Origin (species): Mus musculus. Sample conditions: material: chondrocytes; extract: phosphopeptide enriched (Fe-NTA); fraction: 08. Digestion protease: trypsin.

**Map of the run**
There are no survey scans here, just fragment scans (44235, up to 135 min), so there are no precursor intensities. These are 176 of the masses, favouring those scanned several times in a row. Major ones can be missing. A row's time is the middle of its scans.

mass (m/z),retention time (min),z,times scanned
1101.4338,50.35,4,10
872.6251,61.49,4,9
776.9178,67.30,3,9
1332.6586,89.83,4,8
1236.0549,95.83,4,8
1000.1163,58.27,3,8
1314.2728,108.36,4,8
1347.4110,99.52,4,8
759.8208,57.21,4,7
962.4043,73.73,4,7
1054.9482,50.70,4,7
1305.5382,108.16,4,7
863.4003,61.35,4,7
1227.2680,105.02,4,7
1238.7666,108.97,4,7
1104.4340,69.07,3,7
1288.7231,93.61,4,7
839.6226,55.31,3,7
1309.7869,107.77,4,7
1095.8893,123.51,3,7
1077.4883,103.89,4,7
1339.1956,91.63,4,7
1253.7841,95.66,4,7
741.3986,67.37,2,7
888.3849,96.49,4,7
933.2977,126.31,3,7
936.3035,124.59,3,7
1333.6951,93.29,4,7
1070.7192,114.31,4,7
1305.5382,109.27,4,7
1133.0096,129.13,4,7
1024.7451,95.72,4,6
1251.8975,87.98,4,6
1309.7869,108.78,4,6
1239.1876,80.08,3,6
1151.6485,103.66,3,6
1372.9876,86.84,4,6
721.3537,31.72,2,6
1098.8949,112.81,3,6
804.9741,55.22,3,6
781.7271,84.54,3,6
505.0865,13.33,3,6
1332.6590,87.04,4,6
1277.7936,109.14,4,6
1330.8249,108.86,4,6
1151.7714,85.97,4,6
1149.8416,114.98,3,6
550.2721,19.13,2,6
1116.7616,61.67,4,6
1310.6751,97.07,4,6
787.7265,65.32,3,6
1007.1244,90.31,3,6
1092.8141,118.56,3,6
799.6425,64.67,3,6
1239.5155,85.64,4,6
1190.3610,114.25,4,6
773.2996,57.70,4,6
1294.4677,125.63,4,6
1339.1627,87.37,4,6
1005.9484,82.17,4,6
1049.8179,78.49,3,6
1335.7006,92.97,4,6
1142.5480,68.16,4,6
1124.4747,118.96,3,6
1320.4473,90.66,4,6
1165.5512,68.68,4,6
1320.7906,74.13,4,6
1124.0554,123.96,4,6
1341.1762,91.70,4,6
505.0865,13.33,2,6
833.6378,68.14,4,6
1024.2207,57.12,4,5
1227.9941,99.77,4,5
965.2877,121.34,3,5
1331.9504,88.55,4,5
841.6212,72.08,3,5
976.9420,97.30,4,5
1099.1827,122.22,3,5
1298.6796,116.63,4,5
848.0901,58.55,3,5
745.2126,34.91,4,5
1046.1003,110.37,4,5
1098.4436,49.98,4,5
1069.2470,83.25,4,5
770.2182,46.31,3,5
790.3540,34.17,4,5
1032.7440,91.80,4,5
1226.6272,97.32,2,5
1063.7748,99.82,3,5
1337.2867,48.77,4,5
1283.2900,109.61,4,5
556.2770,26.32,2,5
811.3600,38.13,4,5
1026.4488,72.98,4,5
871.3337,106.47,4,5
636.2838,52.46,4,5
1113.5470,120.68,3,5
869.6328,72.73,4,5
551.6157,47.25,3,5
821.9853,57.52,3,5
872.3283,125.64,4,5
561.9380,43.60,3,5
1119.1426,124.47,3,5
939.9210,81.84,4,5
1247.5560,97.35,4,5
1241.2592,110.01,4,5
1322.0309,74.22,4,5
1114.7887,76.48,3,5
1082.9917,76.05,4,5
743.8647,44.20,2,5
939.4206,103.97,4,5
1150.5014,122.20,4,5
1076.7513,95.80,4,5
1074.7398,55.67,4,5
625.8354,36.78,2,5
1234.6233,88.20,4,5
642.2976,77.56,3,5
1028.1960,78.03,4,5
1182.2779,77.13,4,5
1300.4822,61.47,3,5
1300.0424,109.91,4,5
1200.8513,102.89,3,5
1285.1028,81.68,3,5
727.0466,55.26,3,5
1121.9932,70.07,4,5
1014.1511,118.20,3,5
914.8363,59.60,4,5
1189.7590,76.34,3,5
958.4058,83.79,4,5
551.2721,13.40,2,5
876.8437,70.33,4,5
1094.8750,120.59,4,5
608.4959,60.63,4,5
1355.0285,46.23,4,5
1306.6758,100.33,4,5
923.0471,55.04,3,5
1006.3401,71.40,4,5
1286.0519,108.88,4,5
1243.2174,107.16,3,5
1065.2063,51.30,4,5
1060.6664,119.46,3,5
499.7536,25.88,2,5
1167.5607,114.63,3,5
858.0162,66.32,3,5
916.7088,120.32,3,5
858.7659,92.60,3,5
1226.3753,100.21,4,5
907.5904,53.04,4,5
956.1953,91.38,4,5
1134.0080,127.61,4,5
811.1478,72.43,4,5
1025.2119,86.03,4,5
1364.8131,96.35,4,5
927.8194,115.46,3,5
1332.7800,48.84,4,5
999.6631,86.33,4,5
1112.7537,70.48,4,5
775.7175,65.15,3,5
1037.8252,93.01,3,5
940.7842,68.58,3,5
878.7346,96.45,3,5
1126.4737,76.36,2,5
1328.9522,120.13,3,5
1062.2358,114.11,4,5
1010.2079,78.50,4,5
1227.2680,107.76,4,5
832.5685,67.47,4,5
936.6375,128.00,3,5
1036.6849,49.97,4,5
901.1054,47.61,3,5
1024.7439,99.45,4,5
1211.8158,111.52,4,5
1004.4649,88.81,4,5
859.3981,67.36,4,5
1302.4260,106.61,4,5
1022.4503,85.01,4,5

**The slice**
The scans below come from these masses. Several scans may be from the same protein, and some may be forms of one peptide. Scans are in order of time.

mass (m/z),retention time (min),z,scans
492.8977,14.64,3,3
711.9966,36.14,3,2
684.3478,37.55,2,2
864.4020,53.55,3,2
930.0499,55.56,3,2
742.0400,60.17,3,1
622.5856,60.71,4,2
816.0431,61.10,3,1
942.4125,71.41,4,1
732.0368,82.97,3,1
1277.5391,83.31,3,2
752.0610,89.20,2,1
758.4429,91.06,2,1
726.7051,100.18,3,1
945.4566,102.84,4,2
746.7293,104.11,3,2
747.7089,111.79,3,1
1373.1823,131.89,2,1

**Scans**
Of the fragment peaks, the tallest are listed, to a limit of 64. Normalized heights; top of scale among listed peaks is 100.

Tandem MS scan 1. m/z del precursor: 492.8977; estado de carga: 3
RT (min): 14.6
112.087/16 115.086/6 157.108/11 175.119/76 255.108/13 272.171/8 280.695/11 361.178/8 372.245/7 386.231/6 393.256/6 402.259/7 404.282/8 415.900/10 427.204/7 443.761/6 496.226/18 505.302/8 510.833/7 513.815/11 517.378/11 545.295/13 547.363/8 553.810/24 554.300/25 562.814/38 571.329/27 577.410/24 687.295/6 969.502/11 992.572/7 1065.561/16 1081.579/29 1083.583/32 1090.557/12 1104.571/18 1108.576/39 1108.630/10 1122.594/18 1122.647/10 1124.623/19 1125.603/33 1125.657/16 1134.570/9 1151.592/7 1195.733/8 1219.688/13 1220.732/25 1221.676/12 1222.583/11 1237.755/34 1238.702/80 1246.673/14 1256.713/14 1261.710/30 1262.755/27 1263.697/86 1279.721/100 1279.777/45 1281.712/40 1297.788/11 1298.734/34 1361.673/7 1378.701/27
First choice: (tmtpro)-VRS(ph)RS(ph)HDR, 85%
From: Peptidyl-prolyl cis-trans isomerase G (Ppig, A2AR02)
Ion assignments: 112.087 = immonium R-NH3 | 157.108 = y1-H2O | 175.119 = y1 | 280.695 = b2 2+ | 393.256 = b4-H3PO4 2+ | 404.282 = b1 | 427.204 = y3 | 496.226 = y4-H3PO4 | 545.295 = b6-H3PO4 2+

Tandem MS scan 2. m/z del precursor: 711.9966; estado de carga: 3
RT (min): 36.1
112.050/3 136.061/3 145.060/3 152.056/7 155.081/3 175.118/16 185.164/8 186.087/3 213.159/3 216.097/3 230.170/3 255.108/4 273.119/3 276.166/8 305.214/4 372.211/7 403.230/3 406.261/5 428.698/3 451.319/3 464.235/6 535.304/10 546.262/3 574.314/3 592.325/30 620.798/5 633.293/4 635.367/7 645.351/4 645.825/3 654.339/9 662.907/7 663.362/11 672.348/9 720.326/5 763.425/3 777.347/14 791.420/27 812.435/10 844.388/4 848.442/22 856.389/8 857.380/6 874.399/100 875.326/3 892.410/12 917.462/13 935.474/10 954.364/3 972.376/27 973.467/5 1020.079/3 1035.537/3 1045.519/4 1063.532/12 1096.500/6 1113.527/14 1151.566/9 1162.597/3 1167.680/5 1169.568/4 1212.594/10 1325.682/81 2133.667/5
First choice: (tmtpro)-TEGAQGSQVPGSSSNS(ph)TR, 45%; or (tmtpro)-TEGAQGSQVPGSSS(ph)NSTR, 40%; or (tmtpro)-TEGAQGSQVPGSS(ph)SNSTR, 10%
The doubt is over which residue is modified.
From: Inactive tyrosine-protein kinase PEAK1 (Peak1, Q69Z38)
Ion assignments (best match): 145.060 = internal GS | 155.081 = internal PG | 175.118 = y1 | 186.087 = internal QG | 216.097 = internal SQ | 255.108 = internal QGS-H2O | 273.119 = internal QGS | 276.166 = y2 | 305.214 = intact tag | 406.261 = b1 | 535.304 = b2 | 546.262 = y5-H3PO4 | 574.314 = b3-H2O | 592.325 = b3 | 633.293 = y6-H3PO4 | 635.367 = a4 | 645.351 = b4-H2O | 663.362 = b4 | 720.326 = y7-H3PO4 | 763.425 = a5 | 777.347 = y8-H3PO4 | 791.420 = b5 | 848.442 = b6 | 874.399 = y9-H3PO4 | 875.326 = y8 | 917.462 = b7-H2O | 935.474 = b7 | 954.364 = y9-H2O | 972.376 = y9 | 973.467 = y10-H3PO4 | 1035.537 = a8 | 1045.519 = b8-H2O | 1063.532 = b8 | 1162.597 = b9

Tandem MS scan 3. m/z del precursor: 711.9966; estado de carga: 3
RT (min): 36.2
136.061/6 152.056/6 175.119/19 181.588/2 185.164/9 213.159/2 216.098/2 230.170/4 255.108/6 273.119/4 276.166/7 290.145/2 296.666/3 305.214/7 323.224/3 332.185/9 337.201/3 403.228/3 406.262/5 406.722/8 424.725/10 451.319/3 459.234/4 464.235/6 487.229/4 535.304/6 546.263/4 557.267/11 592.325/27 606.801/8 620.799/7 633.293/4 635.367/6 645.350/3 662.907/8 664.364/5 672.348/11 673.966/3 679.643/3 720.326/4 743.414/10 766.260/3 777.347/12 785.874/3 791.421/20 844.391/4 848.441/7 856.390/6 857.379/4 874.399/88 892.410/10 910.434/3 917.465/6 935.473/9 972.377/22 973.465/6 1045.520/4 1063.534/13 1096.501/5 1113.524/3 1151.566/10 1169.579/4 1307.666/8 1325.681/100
First choice: (tmtpro)-TEGAQGSQVPGSSSNS(ph)TR, 80%; or (tmtpro)-TEGAQGSQVPGSSS(ph)NSTR, 10%
The doubt is over which residue is modified.
From: Inactive tyrosine-protein kinase PEAK1 (Peak1, Q69Z38)
Ion assignments (best match): 175.119 = y1 | 216.098 = internal SQ | 255.108 = internal QGS-H2O | 273.119 = internal QGS | 276.166 = y2 | 305.214 = intact tag | 406.262 = b1 | 459.234 = y4-H3PO4 | 535.304 = b2 | 546.263 = y5-H3PO4 | 592.325 = b3 | 633.293 = y6-H3PO4 | 645.350 = b4-H2O | 720.326 = y7-H3PO4 | 777.347 = y8-H3PO4 | 791.421 = b5 | 848.441 = b6 | 874.399 = y9-H3PO4 | 917.465 = b7-H2O | 935.473 = b7 | 972.377 = y9 | 973.465 = y10-H3PO4 | 1045.520 = b8-H2O | 1063.534 = b8

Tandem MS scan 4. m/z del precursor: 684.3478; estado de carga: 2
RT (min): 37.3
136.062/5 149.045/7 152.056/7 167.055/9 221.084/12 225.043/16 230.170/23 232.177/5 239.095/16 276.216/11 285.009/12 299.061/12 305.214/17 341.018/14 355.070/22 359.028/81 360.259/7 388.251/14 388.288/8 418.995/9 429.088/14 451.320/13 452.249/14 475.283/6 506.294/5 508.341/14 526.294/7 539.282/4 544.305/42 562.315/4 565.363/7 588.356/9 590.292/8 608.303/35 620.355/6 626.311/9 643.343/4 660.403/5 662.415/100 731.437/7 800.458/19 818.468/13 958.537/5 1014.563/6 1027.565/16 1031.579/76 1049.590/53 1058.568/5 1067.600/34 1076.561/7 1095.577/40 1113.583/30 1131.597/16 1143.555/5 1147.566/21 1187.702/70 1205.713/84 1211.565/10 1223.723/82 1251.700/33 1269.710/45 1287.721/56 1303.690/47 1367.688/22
First choice: (tmtpro)-M(ox)SS(ph)PGGK(tmtpro), 90%
From: Ras association (RalGDS/AF-6) and pleckstrin homology domains 1 (Raph1, F2Z3U3)
Ion assignments: 305.214 = intact tag | 451.320 = y1 | 452.249 = b1 | 475.283 = b2-CH4SO | 508.341 = y2 | 539.282 = b2 | 565.363 = y3 | 608.303 = b3-H3PO4 | 662.415 = y4 | 731.437 = y5-H3PO4 | 818.468 = y6-H3PO4 | 1367.688 = precursor

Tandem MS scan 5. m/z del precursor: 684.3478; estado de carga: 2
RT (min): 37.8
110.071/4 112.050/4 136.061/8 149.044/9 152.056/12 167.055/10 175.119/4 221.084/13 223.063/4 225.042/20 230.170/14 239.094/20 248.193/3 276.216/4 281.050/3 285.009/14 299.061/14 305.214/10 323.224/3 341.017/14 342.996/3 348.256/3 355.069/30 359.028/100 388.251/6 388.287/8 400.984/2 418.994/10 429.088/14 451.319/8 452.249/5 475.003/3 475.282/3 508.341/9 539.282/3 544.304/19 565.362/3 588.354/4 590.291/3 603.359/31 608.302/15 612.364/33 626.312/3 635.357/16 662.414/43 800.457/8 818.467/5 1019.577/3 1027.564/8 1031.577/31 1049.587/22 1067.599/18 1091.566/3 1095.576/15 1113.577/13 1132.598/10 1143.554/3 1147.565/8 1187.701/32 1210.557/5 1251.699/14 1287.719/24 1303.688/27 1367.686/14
The same precursor as scan 4 and at about the same time. Recurring here: that scan's b1, b2, y1, y2, y3 and y4.
First choice: (tmtpro)-M(ox)SS(ph)PGGK(tmtpro), 90%
From: Ras association (RalGDS/AF-6) and pleckstrin homology domains 1 (Raph1, F2Z3U3)
Ion assignments: 305.214 = intact tag | 451.319 = y1 | 452.249 = b1 | 475.282 = b2-CH4SO | 508.341 = y2 | 539.282 = b2 | 565.362 = y3 | 608.302 = b3-H3PO4 | 635.357 = precursor-H3PO4 2+ | 662.414 = y4 | 818.467 = y6-H3PO4 | 1367.686 = precursor

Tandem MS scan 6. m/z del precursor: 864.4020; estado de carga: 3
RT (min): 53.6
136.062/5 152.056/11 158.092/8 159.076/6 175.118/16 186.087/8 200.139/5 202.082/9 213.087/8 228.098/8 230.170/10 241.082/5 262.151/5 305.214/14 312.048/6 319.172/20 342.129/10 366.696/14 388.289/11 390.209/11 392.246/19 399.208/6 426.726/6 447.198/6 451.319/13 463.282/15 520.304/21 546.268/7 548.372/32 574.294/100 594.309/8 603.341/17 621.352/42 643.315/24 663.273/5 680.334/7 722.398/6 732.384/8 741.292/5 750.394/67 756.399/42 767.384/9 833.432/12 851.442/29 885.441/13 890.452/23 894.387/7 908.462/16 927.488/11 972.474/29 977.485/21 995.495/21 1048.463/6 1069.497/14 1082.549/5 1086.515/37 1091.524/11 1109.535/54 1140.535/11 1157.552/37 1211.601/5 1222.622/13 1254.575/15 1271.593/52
First choice: (tmtpro)-SAGTETGSNINANSELS(ph)PSAGSR, 99%
From: Sister chromatid cohesion protein PDS5 homolog A (Pds5a, Q6A026)
Ion assignments: 158.092 = y1-NH3 | 159.076 = internal GT | 175.118 = y1 | 186.087 = internal NA | 202.082 = internal SN | 262.151 = y2 | 305.214 = intact tag | 319.172 = y3 | 390.209 = y4 | 392.246 = b1 | 463.282 = b2 | 520.304 = b3 | 574.294 = y6 | 603.341 = b4-H2O | 621.352 = b4 | 643.315 = y7-H3PO4 | 722.398 = a5 | 732.384 = b5-H2O | 741.292 = y7 | 750.394 = b5 | 756.399 = y8-H3PO4 | 833.432 = b6-H2O | 851.442 = b6 | 885.441 = y9-H3PO4 | 890.452 = b7-H2O | 908.462 = b7 | 972.474 = y10-H3PO4 | 977.485 = b8-H2O | 995.495 = b8 | 1086.515 = y11-H3PO4 | 1091.524 = b9-H2O | 1109.535 = b9 | 1157.552 = y12-H3PO4 | 1222.622 = b10 | 1271.593 = y13-H3PO4

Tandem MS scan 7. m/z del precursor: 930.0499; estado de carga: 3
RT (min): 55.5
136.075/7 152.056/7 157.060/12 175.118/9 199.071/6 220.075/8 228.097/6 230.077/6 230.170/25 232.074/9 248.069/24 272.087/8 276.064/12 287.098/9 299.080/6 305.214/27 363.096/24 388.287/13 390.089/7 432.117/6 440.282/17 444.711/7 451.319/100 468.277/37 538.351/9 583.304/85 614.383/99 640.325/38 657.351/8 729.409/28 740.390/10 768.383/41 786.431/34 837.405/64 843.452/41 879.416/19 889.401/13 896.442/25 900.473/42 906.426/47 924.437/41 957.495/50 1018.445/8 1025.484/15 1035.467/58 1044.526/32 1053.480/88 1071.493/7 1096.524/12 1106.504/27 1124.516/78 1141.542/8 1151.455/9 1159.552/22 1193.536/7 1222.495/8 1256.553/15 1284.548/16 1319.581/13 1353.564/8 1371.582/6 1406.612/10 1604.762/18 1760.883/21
First choice: (tmtpro)-YDGQS(ph)SEAC(cam)SC(cam)DSGGGGDYK(tmtpro), 75%; or (tmtpro)-YDGQSS(ph)EAC(cam)SC(cam)DSGGGGDYK(tmtpro), 25%
The doubt is over which residue is modified.
From: Extracellular sulfatase Sulf-2 (Sulf2, Q8CFG0)
Ion assignments (best match): 136.075 = immonium Y | 220.075 = internal C(cam)S-CO | 230.077 = internal GGD | 232.074 = internal AC(cam) | 248.069 = internal C(cam)S | 276.064 = internal C(cam)D | 287.098 = internal GGGD | 305.214 = intact tag | 363.096 = internal SC(cam)D | 440.282 = a1 | 451.319 = y1 | 468.277 = b1 | 583.304 = b2 | 614.383 = y2 | 640.325 = b3 | 729.409 = y3 | 740.390 = a4 | 768.383 = b4 | 786.431 = y4 | 837.405 = b5-H3PO4 | 843.452 = y5 | 900.473 = y6 | 924.437 = b6-H3PO4 | 957.495 = y7 | 1044.526 = y8 | 1053.480 = b7-H3PO4 | 1124.516 = b8-H3PO4 | 1141.542 = y9-H2O | 1151.455 = b7 | 1159.552 = y9 | 1222.495 = b8 | 1284.548 = b9-H3PO4 | 1319.581 = y10 | 1371.582 = b10-H3PO4 | 1406.612 = y11

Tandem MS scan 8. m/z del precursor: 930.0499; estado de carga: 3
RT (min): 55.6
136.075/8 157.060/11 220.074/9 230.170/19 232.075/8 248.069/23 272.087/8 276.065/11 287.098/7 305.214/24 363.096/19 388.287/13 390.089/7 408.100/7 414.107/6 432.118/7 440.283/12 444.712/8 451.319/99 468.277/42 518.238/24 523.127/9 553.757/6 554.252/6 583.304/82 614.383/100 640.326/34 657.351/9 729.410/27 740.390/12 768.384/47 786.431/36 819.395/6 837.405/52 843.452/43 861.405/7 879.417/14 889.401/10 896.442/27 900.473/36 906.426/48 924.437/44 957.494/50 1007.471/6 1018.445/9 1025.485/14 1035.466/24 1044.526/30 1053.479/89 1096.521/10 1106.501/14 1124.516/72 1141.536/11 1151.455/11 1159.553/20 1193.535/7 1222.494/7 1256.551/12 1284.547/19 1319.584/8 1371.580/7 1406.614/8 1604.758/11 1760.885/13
First choice: (tmtpro)-YDGQS(ph)SEAC(cam)SC(cam)DSGGGGDYK(tmtpro), 75%; or (tmtpro)-YDGQSS(ph)EAC(cam)SC(cam)DSGGGGDYK(tmtpro), 25%
The doubt is over which residue is modified.
From: Extracellular sulfatase Sulf-2 (Sulf2, Q8CFG0)
Ion assignments (best match): 136.075 = immonium Y | 220.074 = internal C(cam)S-CO | 232.075 = internal AC(cam) | 248.069 = internal C(cam)S | 276.065 = internal C(cam)D | 287.098 = internal GGGD | 305.214 = intact tag | 363.096 = internal SC(cam)D | 390.089 = internal C(cam)SC(cam)-H2O | 408.100 = internal C(cam)SC(cam) | 440.283 = a1 | 451.319 = y1 | 468.277 = b1 | 523.127 = internal C(cam)SC(cam)D | 583.304 = b2 | 614.383 = y2 | 640.326 = b3 | 729.410 = y3 | 740.390 = a4 | 768.384 = b4 | 786.431 = y4 | 837.405 = b5-H3PO4 | 843.452 = y5 | 900.473 = y6 | 924.437 = b6-H3PO4 | 957.494 = y7 | 1044.526 = y8 | 1053.479 = b7-H3PO4 | 1124.516 = b8-H3PO4 | 1141.536 = y9-H2O | 1151.455 = b7 | 1159.553 = y9 | 1222.494 = b8 | 1284.547 = b9-H3PO4 | 1319.584 = y10 | 1371.580 = b10-H3PO4 | 1406.614 = y11

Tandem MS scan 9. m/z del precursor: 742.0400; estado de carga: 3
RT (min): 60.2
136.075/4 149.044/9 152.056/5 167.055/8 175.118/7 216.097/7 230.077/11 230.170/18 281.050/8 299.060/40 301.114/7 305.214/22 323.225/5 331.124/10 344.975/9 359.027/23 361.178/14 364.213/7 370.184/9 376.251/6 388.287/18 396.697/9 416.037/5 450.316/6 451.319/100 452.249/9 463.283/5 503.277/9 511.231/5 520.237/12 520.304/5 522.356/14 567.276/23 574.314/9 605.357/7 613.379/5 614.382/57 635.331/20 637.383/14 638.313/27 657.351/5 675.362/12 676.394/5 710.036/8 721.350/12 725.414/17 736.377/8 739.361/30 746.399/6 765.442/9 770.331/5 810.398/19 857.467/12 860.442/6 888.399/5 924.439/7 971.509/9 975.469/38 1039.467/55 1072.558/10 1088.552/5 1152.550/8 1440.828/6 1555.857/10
First choice: (tmtpro)-M(ox)DATANDITNDQYK(tmtpro), 99%
From: Protein disulfide-isomerase A4 (Pdia4, P08003)
Ion assignments: 136.075 = immonium Y | 216.097 = internal TN | 230.077 = internal ND | 301.114 = internal AND | 305.214 = intact tag | 331.124 = internal TND | 451.319 = y1 | 452.249 = b1 | 503.277 = b2-CH4SO | 567.276 = b2 | 574.314 = b3-CH4SO | 614.382 = y2 | 638.313 = b3 | 675.362 = b4-CH4SO | 721.350 = b4-H2O | 725.414 = y3-NH3 | 739.361 = b4 | 746.399 = b5-CH4SO | 810.398 = b5 | 857.467 = y4 | 860.442 = b6-CH4SO | 924.439 = b6 | 971.509 = y5 | 975.469 = b7-CH4SO | 1039.467 = b7 | 1072.558 = y6 | 1088.552 = b8-CH4SO | 1152.550 = b8

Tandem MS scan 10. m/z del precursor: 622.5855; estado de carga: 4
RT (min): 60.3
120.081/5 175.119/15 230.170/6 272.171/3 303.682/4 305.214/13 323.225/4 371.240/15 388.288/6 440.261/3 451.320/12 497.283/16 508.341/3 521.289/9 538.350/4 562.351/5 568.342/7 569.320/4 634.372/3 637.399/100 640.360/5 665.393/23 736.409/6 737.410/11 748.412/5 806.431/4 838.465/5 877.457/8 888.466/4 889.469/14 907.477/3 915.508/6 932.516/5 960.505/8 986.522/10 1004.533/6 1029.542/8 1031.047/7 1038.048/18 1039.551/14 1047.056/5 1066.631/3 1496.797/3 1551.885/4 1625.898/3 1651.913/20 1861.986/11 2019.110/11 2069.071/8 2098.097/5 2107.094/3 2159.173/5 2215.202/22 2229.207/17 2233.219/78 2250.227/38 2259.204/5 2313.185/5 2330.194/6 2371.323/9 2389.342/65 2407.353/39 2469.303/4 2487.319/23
First choice: (tmtpro)-SELNEIK(tmtpro)ENQRS(ph)PVR, 90%
From: Peptidyl-prolyl cis-trans isomerase G (Ppig, A2AR02)
Ion assignments: 175.119 = y1 | 305.214 = intact tag | 371.240 = y3 | 440.261 = y4-H3PO4 | 521.289 = b2 | 634.372 = b3 | 748.412 = b4 | 838.465 = y7-H3PO4 | 877.457 = b5 | 1551.885 = b8 | 2019.110 = b12-H3PO4 | 2487.319 = precursor

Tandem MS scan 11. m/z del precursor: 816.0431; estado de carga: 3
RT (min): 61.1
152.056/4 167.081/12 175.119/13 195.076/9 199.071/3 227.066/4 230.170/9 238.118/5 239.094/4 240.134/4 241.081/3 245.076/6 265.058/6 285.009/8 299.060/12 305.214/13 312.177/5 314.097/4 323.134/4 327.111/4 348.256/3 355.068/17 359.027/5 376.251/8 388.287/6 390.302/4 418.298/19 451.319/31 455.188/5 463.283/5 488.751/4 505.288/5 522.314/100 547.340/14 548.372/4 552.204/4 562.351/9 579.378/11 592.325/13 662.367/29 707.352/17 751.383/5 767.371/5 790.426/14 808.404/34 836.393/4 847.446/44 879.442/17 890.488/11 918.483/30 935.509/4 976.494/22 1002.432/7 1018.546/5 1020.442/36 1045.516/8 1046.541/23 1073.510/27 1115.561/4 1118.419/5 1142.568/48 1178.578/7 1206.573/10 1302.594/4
First choice: (tmtpro)-LEDQGAQC(cam)PS(ph)PAGGGDPLHR, 99%
From: Polycystin-2 (Pkd2, O35245)
Ion assignments: 175.119 = y1 | 227.066 = internal ED-H2O | 245.076 = internal ED | 265.058 = internal PS(ph) | 305.214 = intact tag | 312.177 = y2 | 390.302 = a1 | 418.298 = b1 | 455.188 = internal PAGGGD | 488.751 = y10 2+ | 505.288 = y4-NH3 | 522.314 = y4 | 547.340 = b2 | 662.367 = b3 | 751.383 = y7 | 790.426 = b4 | 808.404 = y8 | 847.446 = b5 | 879.442 = y9 | 890.488 = a6 | 918.483 = b6 | 976.494 = y10 | 1018.546 = a7 | 1045.516 = y11-H3PO4 | 1046.541 = b7 | 1142.568 = y12-H3PO4 | 1178.578 = a8 | 1206.573 = b8 | 1302.594 = y13-H3PO4

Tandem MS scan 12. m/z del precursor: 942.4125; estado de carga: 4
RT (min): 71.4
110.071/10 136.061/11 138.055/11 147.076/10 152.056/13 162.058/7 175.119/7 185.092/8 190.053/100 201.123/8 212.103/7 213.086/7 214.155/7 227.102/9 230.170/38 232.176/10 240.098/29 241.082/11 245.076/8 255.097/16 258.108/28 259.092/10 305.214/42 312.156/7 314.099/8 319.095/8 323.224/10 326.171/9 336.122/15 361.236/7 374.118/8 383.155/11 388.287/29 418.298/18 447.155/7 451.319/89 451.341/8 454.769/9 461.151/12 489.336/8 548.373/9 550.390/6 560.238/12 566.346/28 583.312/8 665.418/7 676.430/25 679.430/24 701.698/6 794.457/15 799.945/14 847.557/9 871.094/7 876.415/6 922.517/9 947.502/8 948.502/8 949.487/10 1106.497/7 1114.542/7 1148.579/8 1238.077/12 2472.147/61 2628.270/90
First choice: (ac)-M(ox)EQLSDEEIDHGAEEDS(ph)DK(tmtpro)EDQDLDK(tmtpro), 65%; or (ac)-M(ox)EQLS(ph)DEEIDHGAEEDSDK(tmtpro)EDQDLDK(tmtpro), 20%
The doubt is over which residue is modified.
From: Ras association (RalGDS/AF-6) and pleckstrin homology domains 1 (Raph1, F2Z3U3)
Ion assignments (best match): 110.071 = immonium H | 162.058 = a1 | 190.053 = b1 | 240.098 = internal GAE-H2O | 255.097 = b2-CH4SO | 258.108 = internal GAE | 305.214 = intact tag | 319.095 = b2 | 374.118 = internal DEE | 383.155 = b3-CH4SO | 447.155 = b3 | 451.319 = y1 | 461.151 = internal SDEE | 560.238 = b4 | 566.346 = y2 | 679.430 = y3 | 794.457 = y4 | 799.945 = y8 2+ | 922.517 = y5 | 949.487 = y11-H3PO4 2+ | 1148.579 = y7-H2O

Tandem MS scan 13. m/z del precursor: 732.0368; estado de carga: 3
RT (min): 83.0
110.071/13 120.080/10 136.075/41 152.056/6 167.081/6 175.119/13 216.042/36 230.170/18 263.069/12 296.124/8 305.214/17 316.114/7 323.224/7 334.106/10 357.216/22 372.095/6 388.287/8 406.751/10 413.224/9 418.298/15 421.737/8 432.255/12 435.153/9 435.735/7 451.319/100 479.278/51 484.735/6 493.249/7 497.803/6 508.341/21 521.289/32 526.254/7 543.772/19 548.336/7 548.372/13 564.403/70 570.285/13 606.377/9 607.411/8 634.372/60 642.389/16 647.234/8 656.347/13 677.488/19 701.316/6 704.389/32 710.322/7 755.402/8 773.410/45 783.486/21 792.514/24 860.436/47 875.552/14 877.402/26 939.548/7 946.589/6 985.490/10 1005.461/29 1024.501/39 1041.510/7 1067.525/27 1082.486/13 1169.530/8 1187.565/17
First choice: (tmtpro)-SSPQS(ph)PDTAM(ox)DLLK(tmtpro), 99%
From: High mobility group protein 2-like 1 (Hmgxb4, Q80Y32)
Ion assignments: 305.214 = intact tag | 334.106 = internal AM(ox)D | 435.153 = internal DTAM(ox) | 451.319 = y1 | 479.278 = b2 | 548.336 = a3 | 564.403 = y2 | 647.234 = internal PDTAM(ox)D | 677.488 = y3 | 704.389 = b4 | 773.410 = b5-H3PO4 | 792.514 = y4 | 875.552 = y5-CH4SO | 939.548 = y5 | 946.589 = y6-CH4SO | 985.490 = b7-H3PO4

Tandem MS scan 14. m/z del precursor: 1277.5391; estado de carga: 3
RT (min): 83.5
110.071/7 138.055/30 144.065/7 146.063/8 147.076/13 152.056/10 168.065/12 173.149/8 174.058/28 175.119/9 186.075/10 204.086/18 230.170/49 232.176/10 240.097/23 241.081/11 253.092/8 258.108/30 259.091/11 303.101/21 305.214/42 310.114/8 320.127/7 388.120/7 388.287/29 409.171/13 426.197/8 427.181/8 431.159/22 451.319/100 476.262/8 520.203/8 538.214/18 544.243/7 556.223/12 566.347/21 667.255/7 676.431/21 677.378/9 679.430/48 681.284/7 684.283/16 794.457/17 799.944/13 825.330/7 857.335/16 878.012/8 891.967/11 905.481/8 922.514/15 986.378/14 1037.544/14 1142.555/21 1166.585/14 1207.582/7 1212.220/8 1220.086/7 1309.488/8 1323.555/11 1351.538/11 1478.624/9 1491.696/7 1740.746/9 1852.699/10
First choice: (ac)-MEQLS(ph)DEEIDHGAEEDS(ph)DK(tmtpro)EDQDLDK(tmtpro), 99%
From: Ras association (RalGDS/AF-6) and pleckstrin homology domains 1 (Raph1, F2Z3U3)
Ion assignments: 110.071 = immonium H | 146.063 = a1 | 174.058 = b1 | 240.097 = internal EQ-H2O | 241.081 = internal EE-H2O | 253.092 = internal DH | 258.108 = internal EQ | 259.091 = internal EE | 303.101 = b2 | 305.214 = intact tag | 310.114 = internal DHG | 431.159 = b3 | 451.319 = y1 | 544.243 = b4 | 566.347 = y2 | 677.378 = internal DK(tmtpro)E | 679.430 = y3 | 794.457 = y4 | 799.944 = y8 2+ | 857.335 = b7-H3PO4 | 891.967 = y10-H3PO4 2+ | 905.481 = y5-NH3 | 922.514 = y5 | 986.378 = b8-H3PO4 | 1037.544 = y6 | 1142.555 = y15-H3PO4 2+ | 1166.585 = y7 | 1351.538 = b11-H3PO4 | 1852.699 = b16-H3PO4

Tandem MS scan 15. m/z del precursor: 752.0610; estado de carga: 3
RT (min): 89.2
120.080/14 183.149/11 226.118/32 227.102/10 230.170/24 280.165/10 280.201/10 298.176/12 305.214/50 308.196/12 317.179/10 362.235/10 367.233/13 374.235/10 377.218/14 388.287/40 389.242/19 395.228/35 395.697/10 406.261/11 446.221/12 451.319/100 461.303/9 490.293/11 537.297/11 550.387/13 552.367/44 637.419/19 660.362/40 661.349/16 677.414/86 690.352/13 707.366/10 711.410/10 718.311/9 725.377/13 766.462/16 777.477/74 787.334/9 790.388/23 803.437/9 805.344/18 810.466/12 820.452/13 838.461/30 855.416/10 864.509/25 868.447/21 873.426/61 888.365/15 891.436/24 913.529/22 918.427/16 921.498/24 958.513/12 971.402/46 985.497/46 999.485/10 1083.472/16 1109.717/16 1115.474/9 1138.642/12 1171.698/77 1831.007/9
First choice: (tmtpro)-S(ph)YTSLM(ox)PPLSPQTK(tmtpro), 95%
From: Ras association (RalGDS/AF-6) and pleckstrin homology domains 1 (Raph1, F2Z3U3)
Ion assignments: 280.165 = internal PLS-H2O | 298.176 = internal PLS | 305.214 = intact tag | 308.196 = internal PPL | 389.242 = y4 2+ | 395.228 = internal PPLS | 451.319 = y1 | 537.297 = b2-H3PO4 | 552.367 = y2 | 718.311 = b3-H2O | 725.377 = b4-H3PO4 | 777.477 = y4 | 805.344 = b4-H2O | 838.461 = b5-H3PO4 | 864.509 = y5 | 918.427 = b5-H2O | 985.497 = b6-H3PO4 | 1083.472 = b6 | 1171.698 = y8

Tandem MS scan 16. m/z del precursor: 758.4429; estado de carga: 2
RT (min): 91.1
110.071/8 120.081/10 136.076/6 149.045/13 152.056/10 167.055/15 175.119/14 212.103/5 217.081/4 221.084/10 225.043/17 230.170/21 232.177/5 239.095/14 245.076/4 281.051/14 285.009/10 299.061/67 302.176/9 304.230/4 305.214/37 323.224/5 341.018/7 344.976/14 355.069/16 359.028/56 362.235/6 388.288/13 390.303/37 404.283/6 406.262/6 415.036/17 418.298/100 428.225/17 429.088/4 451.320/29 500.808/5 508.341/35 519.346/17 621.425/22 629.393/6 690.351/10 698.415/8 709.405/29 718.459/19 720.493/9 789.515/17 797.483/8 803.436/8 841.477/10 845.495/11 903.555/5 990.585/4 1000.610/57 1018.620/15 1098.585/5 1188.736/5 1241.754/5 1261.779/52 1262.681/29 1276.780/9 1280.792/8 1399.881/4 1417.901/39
First choice: (tmtpro)-LPNS(ph)VLGK(tmtpro), 99%
From: EH domain-containing protein 3 (Ehd3, Q9QXY6) (or a close relative)
Ion assignments: 305.214 = intact tag | 390.303 = a1 | 418.298 = b1 | 451.320 = y1 | 500.808 = y7-H3PO4 2+ | 508.341 = y2 | 621.425 = y3 | 629.393 = b3 | 698.415 = b4-H3PO4 | 720.493 = y4 | 789.515 = y5-H3PO4 | 797.483 = b5-H3PO4 | 903.555 = y6-H3PO4 | 1000.610 = y7-H3PO4 | 1098.585 = y7

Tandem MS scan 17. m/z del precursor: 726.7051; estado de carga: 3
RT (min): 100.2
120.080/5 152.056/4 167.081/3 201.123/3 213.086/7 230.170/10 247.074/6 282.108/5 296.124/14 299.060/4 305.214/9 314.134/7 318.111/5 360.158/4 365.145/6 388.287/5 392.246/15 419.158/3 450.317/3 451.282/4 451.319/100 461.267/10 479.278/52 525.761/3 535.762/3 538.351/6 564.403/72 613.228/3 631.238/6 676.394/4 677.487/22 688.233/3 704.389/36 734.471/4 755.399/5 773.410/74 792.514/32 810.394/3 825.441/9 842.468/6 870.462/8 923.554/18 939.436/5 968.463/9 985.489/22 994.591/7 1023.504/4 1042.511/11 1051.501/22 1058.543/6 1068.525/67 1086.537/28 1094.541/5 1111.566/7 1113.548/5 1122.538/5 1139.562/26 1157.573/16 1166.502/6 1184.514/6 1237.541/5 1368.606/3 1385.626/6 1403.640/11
Against scan 13, this peptide measures about 16.00 Da lighter. Recurring here: that scan's b2, b4, y1, y2, y3 and y4. Moved by the same mass: that scan's y5 to 923.554.
First choice: (tmtpro)-SSPQS(ph)PDTAMDLLK(tmtpro), 99%
From: High mobility group protein 2-like 1 (Hmgxb4, Q80Y32)
Ion assignments: 213.086 = internal PD | 247.074 = internal MD | 296.124 = internal PDT-H2O | 305.214 = intact tag | 314.134 = internal PDT | 318.111 = internal AMD | 360.158 = internal MDL | 392.246 = b1 | 419.158 = internal DTAM | 451.282 = a2 | 451.319 = y1 | 461.267 = b2-H2O | 479.278 = b2 | 564.403 = y2 | 631.238 = internal PDTAMD | 676.394 = a4 | 677.487 = y3 | 704.389 = b4 | 773.410 = b5-H3PO4 | 792.514 = y4 | 870.462 = b6-H3PO4 | 923.554 = y5 | 985.489 = b7-H3PO4 | 994.591 = y6 | 1086.537 = b8-H3PO4 | 1157.573 = b9-H3PO4 | 1166.502 = b8-H2O | 1184.514 = b8 | 1237.541 = b9-H2O | 1403.640 = b11-H3PO4

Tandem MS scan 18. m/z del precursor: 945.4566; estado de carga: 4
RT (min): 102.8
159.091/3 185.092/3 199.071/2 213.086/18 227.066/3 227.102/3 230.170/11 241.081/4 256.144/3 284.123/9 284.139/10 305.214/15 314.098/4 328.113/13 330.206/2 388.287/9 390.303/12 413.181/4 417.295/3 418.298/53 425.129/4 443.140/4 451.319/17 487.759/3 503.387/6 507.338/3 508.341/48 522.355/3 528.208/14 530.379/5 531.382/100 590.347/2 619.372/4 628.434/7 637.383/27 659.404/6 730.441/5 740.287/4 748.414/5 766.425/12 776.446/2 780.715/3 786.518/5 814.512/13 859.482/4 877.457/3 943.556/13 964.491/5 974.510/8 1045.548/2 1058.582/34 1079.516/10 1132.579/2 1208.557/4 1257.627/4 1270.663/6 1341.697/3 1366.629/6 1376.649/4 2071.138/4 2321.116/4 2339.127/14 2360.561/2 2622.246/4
First choice: (tmtpro)-LLPWEDPDAPEK(tmtpro)AEDGTEDS(ph)EEEGK(tmtpro), 98%
From: Inactive tyrosine-protein kinase PEAK1 (Peak1, Q69Z38)
Ion assignments: 159.091 = immonium W | 185.092 = internal DP-CO | 213.086 = internal DP | 227.102 = internal PE | 256.144 = internal PW-CO | 284.123 = internal PDA | 284.139 = internal PW | 305.214 = intact tag | 328.113 = internal DPD | 390.303 = a1 | 413.181 = internal PWE | 418.298 = b1 | 451.319 = y1 | 503.387 = a2 | 508.341 = y2 | 528.208 = internal PWED | 531.382 = b2 | 619.372 = y3-H2O | 628.434 = b3 | 637.383 = y3 | 659.404 = internal PEK(tmtpro) | 730.441 = internal APEK(tmtpro) | 740.287 = internal PWEDPD | 748.414 = y4-H2O | 766.425 = y4 | 786.518 = a4 | 814.512 = b4 | 859.482 = internal PEK(tmtpro)AE | 877.457 = y5-H2O | 943.556 = b5 | 964.491 = y6-H3PO4 | 974.510 = internal PEK(tmtpro)AED | 1058.582 = b6 | 1079.516 = y7-H3PO4 | 1208.557 = y8-H3PO4 | 1270.663 = b8 | 1341.697 = b9 | 1366.629 = y10-H3PO4 | 2071.138 = b13

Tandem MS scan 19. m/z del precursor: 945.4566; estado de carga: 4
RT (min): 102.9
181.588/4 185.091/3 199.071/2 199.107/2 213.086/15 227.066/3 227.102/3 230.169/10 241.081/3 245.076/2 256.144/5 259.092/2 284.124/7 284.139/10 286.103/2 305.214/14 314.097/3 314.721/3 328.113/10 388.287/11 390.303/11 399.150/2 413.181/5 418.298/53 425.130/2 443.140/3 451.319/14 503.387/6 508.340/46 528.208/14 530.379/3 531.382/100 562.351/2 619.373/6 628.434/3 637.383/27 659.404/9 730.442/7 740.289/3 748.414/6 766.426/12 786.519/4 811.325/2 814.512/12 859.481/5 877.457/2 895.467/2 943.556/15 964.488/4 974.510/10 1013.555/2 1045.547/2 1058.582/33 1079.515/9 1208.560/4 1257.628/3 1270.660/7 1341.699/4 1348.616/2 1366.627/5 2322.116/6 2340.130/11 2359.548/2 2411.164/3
Same precursor as scan 18 and at about the same time. Shared peaks include scan 18's b5, b6, b8, b9, y1, y2, y3 and y4.
First choice: (tmtpro)-LLPWEDPDAPEK(tmtpro)AEDGTEDS(ph)EEEGK(tmtpro), 98%
From: Inactive tyrosine-protein kinase PEAK1 (Peak1, Q69Z38)
Ion assignments: 185.091 = internal DP-CO | 199.107 = internal PE-CO | 213.086 = internal DP | 227.066 = internal ED-H2O | 227.102 = internal PE | 241.081 = internal EE-H2O | 245.076 = internal ED | 256.144 = internal PW-CO | 259.092 = internal EE | 284.124 = internal PDA | 284.139 = internal PW | 305.214 = intact tag | 328.113 = internal DPD | 390.303 = a1 | 399.150 = internal DPDA | 413.181 = internal PWE | 418.298 = b1 | 451.319 = y1 | 503.387 = a2 | 508.340 = y2 | 528.208 = internal PWED | 531.382 = b2 | 562.351 = internal EK(tmtpro) | 619.373 = y3-H2O | 628.434 = b3 | 637.383 = y3 | 659.404 = internal PEK(tmtpro) | 730.442 = internal APEK(tmtpro) | 740.289 = internal PWEDPD | 748.414 = y4-H2O | 766.426 = y4 | 786.519 = a4 | 814.512 = b4 | 859.481 = internal PEK(tmtpro)AE | 877.457 = y5-H2O | 895.467 = y5 | 943.556 = b5 | 964.488 = y6-H3PO4 | 974.510 = internal PEK(tmtpro)AED | 1058.582 = b6 | 1079.515 = y7-H3PO4 | 1208.560 = y8-H3PO4 | 1270.660 = b8 | 1341.699 = b9 | 1366.627 = y10-H3PO4 | 2340.130 = y16-H3PO4 | 2411.164 = y17-H3PO4

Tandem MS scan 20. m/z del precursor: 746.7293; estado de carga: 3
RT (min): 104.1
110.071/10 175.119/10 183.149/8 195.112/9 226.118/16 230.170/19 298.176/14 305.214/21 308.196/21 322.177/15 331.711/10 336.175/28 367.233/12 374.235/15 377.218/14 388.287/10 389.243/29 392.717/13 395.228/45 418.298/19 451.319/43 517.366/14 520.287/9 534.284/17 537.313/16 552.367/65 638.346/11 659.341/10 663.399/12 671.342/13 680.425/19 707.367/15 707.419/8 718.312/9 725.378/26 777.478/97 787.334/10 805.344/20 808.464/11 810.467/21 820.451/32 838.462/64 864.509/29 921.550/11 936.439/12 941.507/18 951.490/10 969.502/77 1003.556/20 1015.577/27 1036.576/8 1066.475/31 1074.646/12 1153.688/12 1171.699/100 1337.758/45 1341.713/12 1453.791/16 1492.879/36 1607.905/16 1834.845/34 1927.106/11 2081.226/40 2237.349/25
Relative to scan 15, this peptide measures about 16.00 Da lighter. Shared peaks include scan 15's y1, y2, y4, y4 2+, y5 and y8.
First choice: (tmtpro)-S(ph)YTSLMPPLSPQTK(tmtpro), 95%
From: Ras association (RalGDS/AF-6) and pleckstrin homology domains 1 (Raph1, F2Z3U3)
Ion assignments: 195.112 = internal PP | 226.118 = internal PQ | 298.176 = internal PLS | 305.214 = intact tag | 308.196 = internal PPL | 331.711 = y3-H2O 2+ | 389.243 = y4 2+ | 395.228 = internal PPLS | 451.319 = y1 | 552.367 = y2 | 638.346 = b3-H3PO4 | 663.399 = y3-NH3 | 680.425 = y3 | 718.312 = b3-H2O | 725.378 = b4-H3PO4 | 777.478 = y4 | 805.344 = b4-H2O | 838.462 = b5-H3PO4 | 864.509 = y5 | 936.439 = b5 | 969.502 = b6-H3PO4 | 1074.646 = y7 | 1153.688 = y8-H2O | 1171.699 = y8
Probably co-isolated: (tmtpro)-DNHLLGTFDLTGIPPAPR, 3+, precursor 746.74. Ions: 175.119 = y1 | 534.284 = b2 | 537.313 = y5 | 671.342 = b3 | 707.419 = y7 | 808.464 = y8 | 921.550 = y9 | 1036.576 = y10 | 1341.713 = y13

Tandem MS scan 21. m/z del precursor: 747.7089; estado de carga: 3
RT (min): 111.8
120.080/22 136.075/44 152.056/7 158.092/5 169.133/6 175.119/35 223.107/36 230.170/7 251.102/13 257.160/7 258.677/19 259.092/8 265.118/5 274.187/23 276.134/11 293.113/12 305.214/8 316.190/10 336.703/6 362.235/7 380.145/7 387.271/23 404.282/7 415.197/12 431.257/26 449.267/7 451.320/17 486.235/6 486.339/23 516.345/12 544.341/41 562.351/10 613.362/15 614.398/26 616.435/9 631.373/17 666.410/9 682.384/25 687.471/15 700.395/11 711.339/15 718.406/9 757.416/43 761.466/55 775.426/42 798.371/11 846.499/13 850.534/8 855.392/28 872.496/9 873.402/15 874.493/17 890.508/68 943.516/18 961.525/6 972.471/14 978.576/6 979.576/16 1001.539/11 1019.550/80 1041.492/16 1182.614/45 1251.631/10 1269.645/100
First choice: (tmtpro)-GS(ph)ISSGVSYEEFQVLVR, 65%; or (tmtpro)-GSIS(ph)SGVSYEEFQVLVR, 30%
The doubt is over which residue is modified.
From: Polycystin-2 (Pkd2, O35245)
Ion assignments (best match): 120.080 = immonium F | 136.075 = immonium Y | 158.092 = y1-NH3 | 175.119 = y1 | 223.107 = internal SY-CO | 251.102 = internal SY | 257.160 = y2-NH3 | 259.092 = internal EE | 265.118 = internal YE-CO | 274.187 = y2 | 276.134 = internal FQ | 293.113 = internal YE | 305.214 = intact tag | 362.235 = b1 | 380.145 = internal SYE | 387.271 = y3 | 431.257 = b2-H3PO4 | 486.339 = y4 | 544.341 = b3-H3PO4 | 614.398 = y5 | 631.373 = b4-H3PO4 | 711.339 = b4-H2O | 718.406 = b5-H3PO4 | 761.466 = y6 | 775.426 = b6-H3PO4 | 798.371 = b5-H2O | 855.392 = b6-H2O | 872.496 = y7-H2O | 873.402 = b6 | 874.493 = b7-H3PO4 | 890.508 = y7 | 961.525 = b8-H3PO4 | 972.471 = b7 | 1001.539 = y8-H2O | 1019.550 = y8 | 1041.492 = b8-H2O | 1182.614 = y9 | 1251.631 = y10-H2O | 1269.645 = y10

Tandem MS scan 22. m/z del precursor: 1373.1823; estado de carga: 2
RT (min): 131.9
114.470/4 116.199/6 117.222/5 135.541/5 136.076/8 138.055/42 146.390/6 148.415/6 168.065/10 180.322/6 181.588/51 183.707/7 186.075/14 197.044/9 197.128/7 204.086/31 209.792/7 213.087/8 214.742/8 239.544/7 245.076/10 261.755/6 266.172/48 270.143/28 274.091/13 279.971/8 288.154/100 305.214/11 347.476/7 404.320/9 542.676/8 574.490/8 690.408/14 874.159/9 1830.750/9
First choice: none found

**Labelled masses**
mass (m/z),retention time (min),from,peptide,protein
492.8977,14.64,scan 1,(tmtpro)-VRS(ph)RS(ph)HDR,Ppig
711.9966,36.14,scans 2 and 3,(tmtpro)-TEGAQGSQVPGSSSNS(ph)TR (site uncertain),Peak1
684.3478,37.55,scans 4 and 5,(tmtpro)-M(ox)SS(ph)PGGK(tmtpro),Raph1
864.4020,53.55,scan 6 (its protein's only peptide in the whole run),(tmtpro)-SAGTETGSNINANSELS(ph)PSAGSR,Pds5a (rests on one peptide)
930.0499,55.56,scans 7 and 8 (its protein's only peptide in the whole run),(tmtpro)-YDGQS(ph)SEAC(cam)SC(cam)DSGGGGDYK(tmtpro) (site uncertain),Sulf2 (rests on one peptide)
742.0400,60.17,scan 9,(tmtpro)-M(ox)DATANDITNDQYK(tmtpro),Pdia4
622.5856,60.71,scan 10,(tmtpro)-SELNEIK(tmtpro)ENQRS(ph)PVR,Ppig
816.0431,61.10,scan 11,(tmtpro)-LEDQGAQC(cam)PS(ph)PAGGGDPLHR,Pkd2
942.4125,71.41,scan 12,(ac)-M(ox)EQLSDEEIDHGAEEDS(ph)DK(tmtpro)EDQDLDK(tmtpro) (site uncertain),Raph1
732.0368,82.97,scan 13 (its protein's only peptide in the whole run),(tmtpro)-SSPQS(ph)PDTAM(ox)DLLK(tmtpro),Hmgxb4 (rests on one peptide)
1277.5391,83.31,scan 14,(ac)-MEQLS(ph)DEEIDHGAEEDS(ph)DK(tmtpro)EDQDLDK(tmtpro),Raph1
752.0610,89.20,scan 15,(tmtpro)-S(ph)YTSLM(ox)PPLSPQTK(tmtpro),Raph1
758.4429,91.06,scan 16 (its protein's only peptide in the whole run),(tmtpro)-LPNS(ph)VLGK(tmtpro),Ehd3 (or a close relative) (rests on one peptide)
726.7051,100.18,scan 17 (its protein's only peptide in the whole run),(tmtpro)-SSPQS(ph)PDTAMDLLK(tmtpro),Hmgxb4 (rests on one peptide)
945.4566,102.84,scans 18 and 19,(tmtpro)-LLPWEDPDAPEK(tmtpro)AEDGTEDS(ph)EEEGK(tmtpro),Peak1
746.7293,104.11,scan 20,(tmtpro)-S(ph)YTSLMPPLSPQTK(tmtpro),Raph1
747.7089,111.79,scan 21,(tmtpro)-GS(ph)ISSGVSYEEFQVLVR (site uncertain),Pkd2
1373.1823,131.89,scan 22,unknown,-

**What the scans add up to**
- Scans 1 and 10: 2 peptides of Peptidyl-prolyl cis-trans isomerase G (Ppig, A2AR02). These scans cover residues 384-398 and 574-581 of its 752 residues.
- Scans 2, 3, 18 and 19: 2 peptides of Inactive tyrosine-protein kinase PEAK1 (Peak1, Q69Z38). These scans cover residues 742-759 and 1391-1415 of its 1735 residues.
- Scans 4, 5, 12, 14, 15 and 20: 3 peptides of Ras association (RalGDS/AF-6) and pleckstrin homology domains 1 (Raph1, F2Z3U3). These scans cover residues 1-26, 602-615 and 978-984 of its 1266 residues.
- Scans 11 and 21: 2 peptides of Polycystin-2 (Pkd2, O35245). These scans cover residues 155-174 and 826-842 of its 966 residues.